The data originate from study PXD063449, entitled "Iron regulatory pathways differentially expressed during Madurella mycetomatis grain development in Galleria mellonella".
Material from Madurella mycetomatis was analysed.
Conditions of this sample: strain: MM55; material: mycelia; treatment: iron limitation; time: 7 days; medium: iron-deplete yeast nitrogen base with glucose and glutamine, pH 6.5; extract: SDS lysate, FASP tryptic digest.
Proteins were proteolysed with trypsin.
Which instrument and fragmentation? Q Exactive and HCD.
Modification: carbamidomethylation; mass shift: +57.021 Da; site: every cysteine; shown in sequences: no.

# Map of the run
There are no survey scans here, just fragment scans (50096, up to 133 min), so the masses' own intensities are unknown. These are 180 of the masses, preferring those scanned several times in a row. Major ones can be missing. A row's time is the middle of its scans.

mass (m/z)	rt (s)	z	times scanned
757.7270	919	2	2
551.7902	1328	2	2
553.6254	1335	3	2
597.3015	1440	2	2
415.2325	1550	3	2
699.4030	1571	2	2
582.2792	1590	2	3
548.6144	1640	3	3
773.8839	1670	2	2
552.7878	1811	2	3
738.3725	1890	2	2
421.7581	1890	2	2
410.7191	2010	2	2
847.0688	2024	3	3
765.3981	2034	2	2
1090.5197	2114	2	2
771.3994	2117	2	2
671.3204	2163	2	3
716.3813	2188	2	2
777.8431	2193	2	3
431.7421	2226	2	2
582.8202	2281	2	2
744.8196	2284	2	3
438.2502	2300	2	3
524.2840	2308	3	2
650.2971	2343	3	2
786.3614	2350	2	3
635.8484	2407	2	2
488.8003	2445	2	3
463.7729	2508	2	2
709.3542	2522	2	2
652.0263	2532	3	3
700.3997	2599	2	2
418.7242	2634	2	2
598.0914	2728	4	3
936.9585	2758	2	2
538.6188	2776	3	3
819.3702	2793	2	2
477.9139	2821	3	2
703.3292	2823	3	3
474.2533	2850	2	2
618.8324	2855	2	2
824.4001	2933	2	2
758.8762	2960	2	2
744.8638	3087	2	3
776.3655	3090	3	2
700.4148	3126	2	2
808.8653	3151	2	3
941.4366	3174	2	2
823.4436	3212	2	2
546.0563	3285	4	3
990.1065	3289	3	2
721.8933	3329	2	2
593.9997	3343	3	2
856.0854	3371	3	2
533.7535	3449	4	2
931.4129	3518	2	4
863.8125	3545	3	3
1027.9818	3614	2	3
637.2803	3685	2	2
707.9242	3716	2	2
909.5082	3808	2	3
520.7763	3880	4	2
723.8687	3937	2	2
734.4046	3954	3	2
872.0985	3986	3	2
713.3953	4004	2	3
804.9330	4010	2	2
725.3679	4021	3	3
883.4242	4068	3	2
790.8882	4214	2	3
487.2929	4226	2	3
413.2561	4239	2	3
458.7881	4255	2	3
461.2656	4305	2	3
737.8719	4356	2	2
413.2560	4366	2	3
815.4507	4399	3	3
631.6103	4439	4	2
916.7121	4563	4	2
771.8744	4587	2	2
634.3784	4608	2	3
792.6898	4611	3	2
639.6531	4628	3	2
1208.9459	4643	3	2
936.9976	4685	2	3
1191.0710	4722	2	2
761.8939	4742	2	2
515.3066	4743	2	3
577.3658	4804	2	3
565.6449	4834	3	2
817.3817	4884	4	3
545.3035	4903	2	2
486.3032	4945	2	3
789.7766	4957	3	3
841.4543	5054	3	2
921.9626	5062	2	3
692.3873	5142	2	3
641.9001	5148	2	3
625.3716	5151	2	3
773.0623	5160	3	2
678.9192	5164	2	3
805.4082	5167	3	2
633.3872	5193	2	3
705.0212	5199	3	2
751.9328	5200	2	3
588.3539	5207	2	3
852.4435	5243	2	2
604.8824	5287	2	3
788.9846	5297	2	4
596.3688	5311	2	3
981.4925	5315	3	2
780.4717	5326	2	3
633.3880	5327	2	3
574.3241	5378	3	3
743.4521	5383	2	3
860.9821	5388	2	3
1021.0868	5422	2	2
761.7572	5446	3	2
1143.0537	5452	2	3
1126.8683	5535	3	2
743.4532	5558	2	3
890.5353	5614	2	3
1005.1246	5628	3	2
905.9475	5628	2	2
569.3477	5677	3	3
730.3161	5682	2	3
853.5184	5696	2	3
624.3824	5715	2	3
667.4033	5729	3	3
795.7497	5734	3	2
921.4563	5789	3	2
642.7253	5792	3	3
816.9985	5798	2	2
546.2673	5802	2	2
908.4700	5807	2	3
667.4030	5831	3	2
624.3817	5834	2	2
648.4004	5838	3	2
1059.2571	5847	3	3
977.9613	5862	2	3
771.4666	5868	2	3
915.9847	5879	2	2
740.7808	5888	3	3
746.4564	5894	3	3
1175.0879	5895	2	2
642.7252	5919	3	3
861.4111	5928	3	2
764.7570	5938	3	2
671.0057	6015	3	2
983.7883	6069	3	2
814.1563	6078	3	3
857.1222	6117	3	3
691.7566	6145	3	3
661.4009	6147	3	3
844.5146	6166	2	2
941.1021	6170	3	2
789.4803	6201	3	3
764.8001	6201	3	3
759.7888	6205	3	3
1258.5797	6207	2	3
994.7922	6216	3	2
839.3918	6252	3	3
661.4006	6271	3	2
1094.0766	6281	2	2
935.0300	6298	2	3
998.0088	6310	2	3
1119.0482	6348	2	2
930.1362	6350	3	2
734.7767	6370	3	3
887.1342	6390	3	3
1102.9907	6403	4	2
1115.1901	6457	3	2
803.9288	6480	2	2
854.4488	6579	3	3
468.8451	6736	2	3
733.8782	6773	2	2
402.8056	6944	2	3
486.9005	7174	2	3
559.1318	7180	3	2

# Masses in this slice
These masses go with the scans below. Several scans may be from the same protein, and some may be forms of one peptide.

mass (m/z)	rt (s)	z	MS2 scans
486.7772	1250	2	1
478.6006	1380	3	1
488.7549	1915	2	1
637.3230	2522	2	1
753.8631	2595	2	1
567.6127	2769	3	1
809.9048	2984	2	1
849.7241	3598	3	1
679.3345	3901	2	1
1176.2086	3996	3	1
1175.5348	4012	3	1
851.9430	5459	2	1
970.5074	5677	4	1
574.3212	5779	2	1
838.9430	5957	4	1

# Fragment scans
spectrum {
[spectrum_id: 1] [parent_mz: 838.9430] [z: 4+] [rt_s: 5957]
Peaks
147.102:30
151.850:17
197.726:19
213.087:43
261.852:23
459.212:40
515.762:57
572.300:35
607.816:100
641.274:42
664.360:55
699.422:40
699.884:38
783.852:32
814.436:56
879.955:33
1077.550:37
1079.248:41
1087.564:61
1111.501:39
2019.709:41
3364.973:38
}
Matched peaks: 699.42 -> y6, 814.44 -> y7 +D, 1087.56 -> y10 +SSV, 459.21 -> b8^2, 515.76 -> b9^2 +I, 572.30 -> b10^2 +I, 607.82 -> b11^2 +A, 664.36 -> b12^2 +L, 699.88 -> b13^2 +A, 213.09 -> int. PD, 641.27 -> int. PDLAED
First choice: HTAEHLNNIIALAPDLAEDLLSSVDQPLSVR at M+1
Posterior probability: 0.90
Protein: F-actin-capping protein subunit beta (MMYC01_202322, A0A175WDZ5)

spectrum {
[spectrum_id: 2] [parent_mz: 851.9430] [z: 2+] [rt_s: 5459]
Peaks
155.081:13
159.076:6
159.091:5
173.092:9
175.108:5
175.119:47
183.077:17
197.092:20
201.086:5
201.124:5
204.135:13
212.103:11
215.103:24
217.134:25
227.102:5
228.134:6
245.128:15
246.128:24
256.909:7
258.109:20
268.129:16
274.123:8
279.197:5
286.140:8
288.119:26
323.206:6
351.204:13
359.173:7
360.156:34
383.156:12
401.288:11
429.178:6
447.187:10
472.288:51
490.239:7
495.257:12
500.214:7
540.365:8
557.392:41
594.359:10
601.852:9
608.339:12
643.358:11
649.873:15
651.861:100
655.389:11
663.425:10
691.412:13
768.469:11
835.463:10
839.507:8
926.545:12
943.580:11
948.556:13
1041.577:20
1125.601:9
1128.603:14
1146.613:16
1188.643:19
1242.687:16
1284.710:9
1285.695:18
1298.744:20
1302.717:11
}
Matched peaks: 175.12 -> y1 +R, 557.39 -> y4 +LLR, 472.29 -> y8^2, 1302.72 -> y11 +PFD, 651.86 -> y11^2, 215.10 -> b2 +(ac)-AT, 286.14 -> b3 +A, 540.37 -> y4-NH3, 655.39 -> y5-NH3, 768.47 -> y6-NH3, 839.51 -> y7-NH3, 926.55 -> y8-NH3, 1041.58 -> y9-NH3, 1188.64 -> y10-NH3, 1284.71 -> y11-H2O, 1285.70 -> y11-NH3, 197.09 -> b2-H2O, 268.13 -> b3-H2O, 383.16 -> b4-H2O, 155.08 -> int. TA-H2O, 159.08 -> int. SA, 173.09 -> int. TA, 217.13 -> int. PF-CO, 245.13 -> int. PF, 288.12 -> int. TAD, 360.16 -> int. DPF, 447.19 -> int. PFDS
First choice: (ac)-ATADPFDSALDLLRR
Posterior probability: 0.90
Protein: F-actin-capping protein subunit beta (MMYC01_202322, A0A175WDZ5)

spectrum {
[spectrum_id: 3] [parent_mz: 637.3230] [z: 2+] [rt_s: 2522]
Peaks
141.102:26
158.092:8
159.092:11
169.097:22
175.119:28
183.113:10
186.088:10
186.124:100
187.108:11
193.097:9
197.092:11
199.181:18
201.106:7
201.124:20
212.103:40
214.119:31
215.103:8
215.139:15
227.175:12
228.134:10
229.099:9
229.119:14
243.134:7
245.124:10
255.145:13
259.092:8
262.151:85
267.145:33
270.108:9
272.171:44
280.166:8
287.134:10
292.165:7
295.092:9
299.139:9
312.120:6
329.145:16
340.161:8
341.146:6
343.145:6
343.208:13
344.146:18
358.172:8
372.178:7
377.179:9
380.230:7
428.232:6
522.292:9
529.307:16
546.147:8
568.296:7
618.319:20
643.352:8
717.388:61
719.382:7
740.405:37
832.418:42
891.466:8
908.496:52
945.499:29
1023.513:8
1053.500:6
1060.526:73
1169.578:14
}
Matched peaks: 175.12 -> y1 +R, 262.15 -> y2 +S, 377.18 -> y3 +D, 618.32 -> y5 +QL, 717.39 -> y6 +V, 832.42 -> y7 +D, 945.50 -> y8 +L, 1060.53 -> y9 +D, 214.12 -> b2 +NV, 329.15 -> b3 +D, 158.09 -> y1-NH3, 245.12 -> y2-NH3, 197.09 -> b2-NH3, 312.12 -> b3-NH3, 186.12 -> a2, 187.11 -> int. VD-CO, 201.12 -> int. DL-CO, 215.10 -> int. VD, 228.13 -> int. VQ, 229.12 -> int. DL, 344.15 -> int. DLD
First choice: NVDLDVQLDSR
Posterior probability: 0.99
Protein: Protein GCN20 (MMYC01_208386, A0A175W0M5)

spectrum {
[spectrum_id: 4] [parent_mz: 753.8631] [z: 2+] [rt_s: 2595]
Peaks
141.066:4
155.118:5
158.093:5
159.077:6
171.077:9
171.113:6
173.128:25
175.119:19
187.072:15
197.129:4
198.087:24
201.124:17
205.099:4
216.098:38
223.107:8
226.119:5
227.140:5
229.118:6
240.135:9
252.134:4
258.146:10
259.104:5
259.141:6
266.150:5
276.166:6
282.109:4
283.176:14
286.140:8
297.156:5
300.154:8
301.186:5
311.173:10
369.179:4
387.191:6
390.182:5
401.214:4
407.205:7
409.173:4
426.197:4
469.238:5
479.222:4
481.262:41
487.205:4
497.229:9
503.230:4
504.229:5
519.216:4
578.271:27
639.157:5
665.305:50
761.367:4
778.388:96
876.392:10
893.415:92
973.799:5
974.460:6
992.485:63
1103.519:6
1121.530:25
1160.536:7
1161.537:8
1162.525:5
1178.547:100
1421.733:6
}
Matched peaks: 175.12 -> y1 +R, 276.17 -> y2 +T, 407.21 -> y3 +M, 578.27 -> y5 +GN, 665.31 -> y6 +S, 778.39 -> y7 +L, 893.42 -> y8 +D, 992.49 -> y9 +V, 1121.53 -> y10 +E, 1178.55 -> y11 +G, 216.10 -> b3 +GAS, 158.09 -> y1-NH3, 259.14 -> y2-NH3, 390.18 -> y3-NH3, 504.23 -> y4-NH3, 761.37 -> y7-NH3, 876.39 -> y8-NH3, 1103.52 -> y10-H2O, 1160.54 -> y11-H2O, 198.09 -> b3-H2O, 311.17 -> b4-H2O, 141.07 -> int. AS-H2O, 159.08 -> int. AS, 171.11 -> int. LG, 173.13 -> int. SL-CO, 187.07 -> int. GE, 201.12 -> int. SL, 229.12 -> int. EV, 240.14 -> int. SLG-H2O, 258.15 -> int. SLG, 259.10 -> int. SGN, 286.14 -> int. GEV, 300.15 -> int. LGE, 1161.54 -> y11-H2O isotope
First choice: GASLGEVDLSGNMTR
Posterior probability: 0.99
Protein: F-actin-capping protein subunit beta (MMYC01_202322, A0A175WDZ5)

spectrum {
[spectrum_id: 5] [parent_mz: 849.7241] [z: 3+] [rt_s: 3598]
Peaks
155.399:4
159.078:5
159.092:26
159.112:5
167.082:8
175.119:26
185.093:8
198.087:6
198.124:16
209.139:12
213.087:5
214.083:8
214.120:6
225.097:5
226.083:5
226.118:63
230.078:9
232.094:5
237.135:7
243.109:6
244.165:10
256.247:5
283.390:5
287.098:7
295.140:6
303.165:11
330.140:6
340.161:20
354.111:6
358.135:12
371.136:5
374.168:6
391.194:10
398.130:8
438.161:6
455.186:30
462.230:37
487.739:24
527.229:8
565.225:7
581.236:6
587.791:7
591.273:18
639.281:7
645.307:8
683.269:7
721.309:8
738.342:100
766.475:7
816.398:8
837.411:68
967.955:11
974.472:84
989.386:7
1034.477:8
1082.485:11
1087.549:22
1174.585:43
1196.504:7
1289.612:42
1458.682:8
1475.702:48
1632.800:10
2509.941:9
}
Matched peaks: 175.12 -> y1 +R, 391.19 -> y3 +SE, 462.23 -> y4 +A, 591.27 -> y5 +E, 738.34 -> y6 +F, 837.41 -> y7 +V, 974.47 -> y8 +H, 487.74 -> y8^2, 1087.55 -> y9 +I, 1174.59 -> y10 +S, 587.79 -> y10^2, 1289.61 -> y11 +D, 645.31 -> y11^2, 1475.70 -> y12 +W, 816.40 -> y14^2 +GV, 159.08 -> b2 +AS, 374.17 -> y3-NH3, 721.31 -> y6-NH3, 1458.68 -> y12-NH3, 167.08 -> int. SP-H2O, 185.09 -> int. SP, 198.12 -> int. PQ-CO, 209.14 -> int. HV-CO, 214.08 -> int. SSG-H2O, 226.12 -> int. PQ, 230.08 -> int. ND, 232.09 -> int. SSG, 237.14 -> int. HV, 243.11 -> int. QN, 287.10 -> int. NDG, 340.16 -> int. PQN, 358.14 -> int. QND, 455.19 -> int. PQND, 159.09 -> imm. W
First choice: ASPQNDGASSGVWDSIHVFEASER at M+1
Posterior probability: 0.95
Protein: F-actin-capping protein subunit beta (MMYC01_202322, A0A175WDZ5)

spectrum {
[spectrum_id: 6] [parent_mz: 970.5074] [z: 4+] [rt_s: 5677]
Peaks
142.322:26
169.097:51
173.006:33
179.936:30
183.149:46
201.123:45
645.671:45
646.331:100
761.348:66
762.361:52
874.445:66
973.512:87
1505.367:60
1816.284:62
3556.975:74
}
Matched peaks: 646.33 -> y5, 761.35 -> y6 +D, 874.45 -> y7 +L, 973.51 -> y8 +V, 201.12 -> a2, 169.10 -> int. PA
First choice: EVPIPTHISILHVEQEITGDDTPALQAVLDADVWR at M+1
Posterior probability: 0.60
Protein: Protein GCN20 (MMYC01_208386, A0A175W0M5), if the peptide is right

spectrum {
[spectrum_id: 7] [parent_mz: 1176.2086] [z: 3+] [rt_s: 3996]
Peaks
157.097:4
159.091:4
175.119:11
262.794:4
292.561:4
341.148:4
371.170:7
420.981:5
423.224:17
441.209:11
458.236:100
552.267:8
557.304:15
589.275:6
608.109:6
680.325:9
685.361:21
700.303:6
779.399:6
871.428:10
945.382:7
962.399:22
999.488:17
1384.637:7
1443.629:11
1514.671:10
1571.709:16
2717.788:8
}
Matched peaks: 175.12 -> y1 +R, 458.24 -> y4 +PGE, 557.30 -> y5 +V, 685.36 -> y7 +GA, 871.43 -> y9 +GE, 999.49 -> y11 +GA, 1443.63 -> y16, 1514.67 -> y17 +A, 1571.71 -> y18 +G, 371.17 -> b3 +SPW, 700.30 -> b6 +SNQ, 962.40 -> b8 +FD, 441.21 -> y4-NH3, 945.38 -> b8-NH3, 157.10 -> a2, 423.22 -> int. DPPL, 552.27 -> int. PPLDE, 159.09 -> imm. W
First choice: SPWSNQFDPPLDEAGVGGVGAGGSNEGAGEGAVPGER at M+2
Posterior probability: 0.90
Protein: F-actin-capping protein subunit beta (MMYC01_202322, A0A175WDZ5)

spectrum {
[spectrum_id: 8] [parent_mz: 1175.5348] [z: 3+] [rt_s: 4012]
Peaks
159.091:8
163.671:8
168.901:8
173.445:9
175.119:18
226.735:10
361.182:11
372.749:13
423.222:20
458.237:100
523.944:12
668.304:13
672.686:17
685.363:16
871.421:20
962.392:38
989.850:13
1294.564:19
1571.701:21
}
Matched peaks: 175.12 -> y1 +R, 361.18 -> y3 +GE, 458.24 -> y4 +P, 685.36 -> y7 +GAV, 871.42 -> y9 +GE, 1571.70 -> y18, 962.39 -> b8, 423.22 -> int. DPPL, 159.09 -> imm. W
First choice: SPWSNQFDPPLDEAGVGGVGAGGSNEGAGEGAVPGER
Posterior probability: 0.60
Protein: F-actin-capping protein subunit beta (MMYC01_202322, A0A175WDZ5), if the peptide is right

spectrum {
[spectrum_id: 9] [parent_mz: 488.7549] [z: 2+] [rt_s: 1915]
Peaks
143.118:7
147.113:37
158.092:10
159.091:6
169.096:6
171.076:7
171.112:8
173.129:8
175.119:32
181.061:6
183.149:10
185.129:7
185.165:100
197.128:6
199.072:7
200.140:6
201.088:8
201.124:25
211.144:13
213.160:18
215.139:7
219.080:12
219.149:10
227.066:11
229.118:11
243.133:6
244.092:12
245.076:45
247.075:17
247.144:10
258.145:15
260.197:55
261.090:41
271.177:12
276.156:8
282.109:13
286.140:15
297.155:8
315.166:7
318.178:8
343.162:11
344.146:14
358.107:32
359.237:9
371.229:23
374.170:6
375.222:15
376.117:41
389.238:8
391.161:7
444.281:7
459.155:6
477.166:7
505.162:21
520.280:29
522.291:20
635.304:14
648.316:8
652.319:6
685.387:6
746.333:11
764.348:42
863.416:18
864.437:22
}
Matched peaks: 147.11 -> y1 +K, 260.20 -> y2 +L, 389.24 -> y3 +E, 520.28 -> y4 +M, 635.30 -> y5 +D, 764.35 -> y6 +E, 863.42 -> y7 +V, 213.16 -> b2 +LV, 371.23 -> y3-H2O, 746.33 -> y6-H2O, 185.17 -> a2, 344.15 -> int. VED, 358.11 -> int. EDM-H2O, 376.12 -> int. EDM, 505.16 -> int. EDME
First choice: LVEDMELK
Posterior probability: 0.99
Protein: F-actin-capping protein subunit beta (MMYC01_202322, A0A175WDZ5)

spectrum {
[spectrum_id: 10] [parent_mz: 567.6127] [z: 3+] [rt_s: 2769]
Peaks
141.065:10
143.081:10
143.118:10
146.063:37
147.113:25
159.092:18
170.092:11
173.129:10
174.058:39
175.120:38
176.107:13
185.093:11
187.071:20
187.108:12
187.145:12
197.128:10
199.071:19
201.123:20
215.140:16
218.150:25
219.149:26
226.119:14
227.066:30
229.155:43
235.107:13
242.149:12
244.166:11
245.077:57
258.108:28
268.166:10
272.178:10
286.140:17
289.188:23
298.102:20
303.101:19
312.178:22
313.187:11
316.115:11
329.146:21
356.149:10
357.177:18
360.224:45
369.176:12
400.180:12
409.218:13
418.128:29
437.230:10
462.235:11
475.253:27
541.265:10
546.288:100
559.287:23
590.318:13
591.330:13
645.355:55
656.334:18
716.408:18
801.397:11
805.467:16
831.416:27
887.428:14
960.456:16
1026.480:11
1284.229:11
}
Matched peaks: no assignments
First choice: unassigned

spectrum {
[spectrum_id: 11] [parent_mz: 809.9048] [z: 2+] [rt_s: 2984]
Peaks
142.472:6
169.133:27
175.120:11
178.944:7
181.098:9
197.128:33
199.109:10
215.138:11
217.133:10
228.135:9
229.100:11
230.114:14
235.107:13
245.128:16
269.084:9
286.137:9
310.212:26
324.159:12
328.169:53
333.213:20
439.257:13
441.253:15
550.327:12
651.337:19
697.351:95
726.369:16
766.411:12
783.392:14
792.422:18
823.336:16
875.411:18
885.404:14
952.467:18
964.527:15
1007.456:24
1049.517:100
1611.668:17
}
Matched peaks: 333.21 -> y3 +SVK, 726.37 -> y6 +TEY, 952.47 -> y8 +PE, 1049.52 -> y9 +P, 229.10 -> b2 +MP, 328.17 -> b3 +V, 441.25 -> b4 +L, 310.21 -> int. PVL, 439.26 -> int. PVLE
First choice: MPVLEPPETEYSVK
Posterior probability: 0.99
Protein: Protein GCN20 (MMYC01_208386, A0A175W0M5)

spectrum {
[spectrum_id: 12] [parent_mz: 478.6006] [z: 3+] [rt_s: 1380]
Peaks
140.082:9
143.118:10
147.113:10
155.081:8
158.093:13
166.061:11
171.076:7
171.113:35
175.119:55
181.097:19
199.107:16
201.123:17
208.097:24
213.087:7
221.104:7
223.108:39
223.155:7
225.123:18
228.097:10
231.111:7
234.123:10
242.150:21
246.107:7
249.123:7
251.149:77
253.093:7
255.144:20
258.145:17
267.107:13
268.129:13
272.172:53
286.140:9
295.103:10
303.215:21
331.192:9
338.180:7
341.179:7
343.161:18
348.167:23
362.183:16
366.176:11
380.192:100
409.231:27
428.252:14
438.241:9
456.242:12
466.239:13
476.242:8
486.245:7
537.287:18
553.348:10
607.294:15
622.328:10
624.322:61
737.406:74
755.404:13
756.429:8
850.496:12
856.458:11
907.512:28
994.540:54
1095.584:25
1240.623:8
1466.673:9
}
Matched peaks: 175.12 -> y1 +R, 272.17 -> y2 +P, 409.23 -> y3 +H, 537.29 -> y4 +Q, 624.32 -> y5 +S, 737.41 -> y6 +I, 850.50 -> y7 +I, 907.51 -> y8 +G, 994.54 -> y9 +S, 1095.58 -> y10 +T, 242.15 -> b2 +LQ, 158.09 -> y1-NH3, 255.14 -> y2-NH3, 607.29 -> y5-NH3, 225.12 -> b2-NH3, 228.10 -> int. TSG-H2O, 246.11 -> int. TSG, 258.15 -> int. SGI, 268.13 -> int. PTS-H2O, 286.14 -> int. PTS, 343.16 -> int. PTSG, 466.24 -> int. ISQH
First choice: LQPTSGIISQHPR
Posterior probability: 0.99
Protein: Protein GCN20 (MMYC01_208386, A0A175W0M5)

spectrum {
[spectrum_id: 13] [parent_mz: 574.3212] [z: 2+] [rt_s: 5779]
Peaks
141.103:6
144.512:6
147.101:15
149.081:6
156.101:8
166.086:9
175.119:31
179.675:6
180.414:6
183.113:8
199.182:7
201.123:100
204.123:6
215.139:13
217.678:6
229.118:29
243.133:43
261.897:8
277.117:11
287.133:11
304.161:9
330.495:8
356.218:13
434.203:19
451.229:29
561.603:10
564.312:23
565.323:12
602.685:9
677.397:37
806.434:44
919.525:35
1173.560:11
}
Matched peaks: 175.12 -> y1 +R, 304.16 -> y2 +E, 451.23 -> y3 +F, 564.31 -> y4 +I, 677.40 -> y5 +L, 806.43 -> y6 +E, 919.53 -> y7 +L, 229.12 -> b2 +DI, 287.13 -> y2-NH3, 434.20 -> y3-NH3, 201.12 -> a2, 215.14 -> int. LE-CO, 243.13 -> int. LE, 277.12 -> int. FE, 356.22 -> int. ILE
First choice: DILELIFER
Posterior probability: 0.99
Protein: Pre-mRNA-processing protein prp40 (MMYC01_206113, A0A175VZY8)

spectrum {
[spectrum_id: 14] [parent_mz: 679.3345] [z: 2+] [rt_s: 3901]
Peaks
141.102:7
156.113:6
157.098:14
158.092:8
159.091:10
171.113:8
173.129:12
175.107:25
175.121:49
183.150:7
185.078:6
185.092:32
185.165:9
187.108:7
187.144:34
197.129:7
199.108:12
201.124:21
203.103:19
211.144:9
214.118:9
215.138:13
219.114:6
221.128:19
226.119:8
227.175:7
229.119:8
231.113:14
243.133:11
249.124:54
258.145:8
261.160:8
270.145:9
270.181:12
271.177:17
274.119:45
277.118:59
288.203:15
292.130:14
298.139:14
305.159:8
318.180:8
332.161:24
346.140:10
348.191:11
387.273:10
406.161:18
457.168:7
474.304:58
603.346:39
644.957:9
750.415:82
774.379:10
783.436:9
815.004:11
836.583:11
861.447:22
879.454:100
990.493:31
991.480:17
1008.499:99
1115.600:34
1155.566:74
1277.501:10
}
Matched peaks: 175.12 -> y1 +R, 288.20 -> y2 +L, 387.27 -> y3 +V, 474.30 -> y4 +S, 603.35 -> y5 +E, 750.42 -> y6 +F, 879.45 -> y7 +E, 1008.50 -> y8 +E, 1155.57 -> y9 +F, 203.10 -> b2 +TT, 158.09 -> y1-NH3, 271.18 -> y2-NH3, 861.45 -> y7-H2O, 990.49 -> y8-H2O, 991.48 -> y8-NH3, 185.09 -> b2-H2O, 332.16 -> b3-H2O, 175.11 -> a2, 187.11 -> int. SV, 221.13 -> int. TF-CO, 231.11 -> int. TF-H2O, 249.12 -> int. TF, 277.12 -> int. FE, 406.16 -> int. FEE
First choice: TTFEEFESVLR
Posterior probability: 0.99
Protein: Pre-mRNA-processing protein prp40 (MMYC01_206113, A0A175VZY8)

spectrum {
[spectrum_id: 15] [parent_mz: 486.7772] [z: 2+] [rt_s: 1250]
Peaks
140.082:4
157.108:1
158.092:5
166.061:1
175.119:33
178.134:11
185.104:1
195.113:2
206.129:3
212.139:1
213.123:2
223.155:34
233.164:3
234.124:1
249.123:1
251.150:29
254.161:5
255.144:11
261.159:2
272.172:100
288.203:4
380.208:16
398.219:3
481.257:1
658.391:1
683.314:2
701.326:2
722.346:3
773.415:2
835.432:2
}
Matched peaks: 175.12 -> y1 +R, 288.20 -> y2 +L, 658.39 -> y6, 773.42 -> y7 +D, 157.11 -> y1-H2O, 158.09 -> y1-NH3
First choice: AKDVVGDLR
Posterior probability: 0.99
Protein: F-actin-capping protein subunit beta (MMYC01_202322, A0A175WDZ5)
Probably co-isolated: HLFTSDPR [z=2] - 251.15 -> b2, 272.17 -> y2, 398.22 -> b3, 701.33 -> b6, 722.35 -> y6, 835.43 -> y7

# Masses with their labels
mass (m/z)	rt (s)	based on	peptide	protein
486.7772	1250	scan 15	AKDVVGDLR	F-actin-capping protein subunit beta (A0A175WDZ5)
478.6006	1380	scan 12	LQPTSGIISQHPR	Protein GCN20 (A0A175W0M5)
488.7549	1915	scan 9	LVEDMELK	F-actin-capping protein subunit beta (A0A175WDZ5)
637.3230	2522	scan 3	NVDLDVQLDSR	Protein GCN20 (A0A175W0M5)
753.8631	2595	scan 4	GASLGEVDLSGNMTR	F-actin-capping protein subunit beta (A0A175WDZ5)
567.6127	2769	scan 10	unknown	-
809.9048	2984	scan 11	MPVLEPPETEYSVK	Protein GCN20 (A0A175W0M5)
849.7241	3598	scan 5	ASPQNDGASSGVWDSIHVFEASER at M+1	F-actin-capping protein subunit beta (A0A175WDZ5)
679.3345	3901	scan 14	TTFEEFESVLR	Pre-mRNA-processing protein prp40 (A0A175VZY8)
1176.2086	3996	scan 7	SPWSNQFDPPLDEAGVGGVGAGGSNEGAGEGAVPGER at M+2	F-actin-capping protein subunit beta (A0A175WDZ5)
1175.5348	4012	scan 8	SPWSNQFDPPLDEAGVGGVGAGGSNEGAGEGAVPGER (uncertain)	F-actin-capping protein subunit beta (A0A175WDZ5), if the peptide is right
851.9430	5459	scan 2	(ac)-ATADPFDSALDLLRR	F-actin-capping protein subunit beta (A0A175WDZ5)
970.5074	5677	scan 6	EVPIPTHISILHVEQEITGDDTPALQAVLDADVWR at M+1 (uncertain)	Protein GCN20 (A0A175W0M5), if the peptide is right
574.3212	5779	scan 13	DILELIFER	Pre-mRNA-processing protein prp40 (A0A175VZY8)
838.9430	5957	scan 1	HTAEHLNNIIALAPDLAEDLLSSVDQPLSVR at M+1	F-actin-capping protein subunit beta (A0A175WDZ5)

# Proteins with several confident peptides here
- Scans 1, 2, 4, 5, 7, 9 and 15: 7 peptides of F-actin-capping protein subunit beta (MMYC01_202322, A0A175WDZ5). These scans cover residues 2-16, 21-51, 74-110, 155-178, 198-212, 233-240 and 253-261 of its 285 residues. Scan 8 may belong here too.
- Scans 3, 11 and 12: 3 peptides of Protein GCN20 (MMYC01_208386, A0A175W0M5). These scans cover residues 503-516, 548-558 and 580-592 of its 750 residues. Scan 6 may belong here too.
- Scans 13 and 14: 2 peptides of Pre-mRNA-processing protein prp40 (MMYC01_206113, A0A175VZY8). These scans cover residues 459-469 and 480-488 of its 874 residues.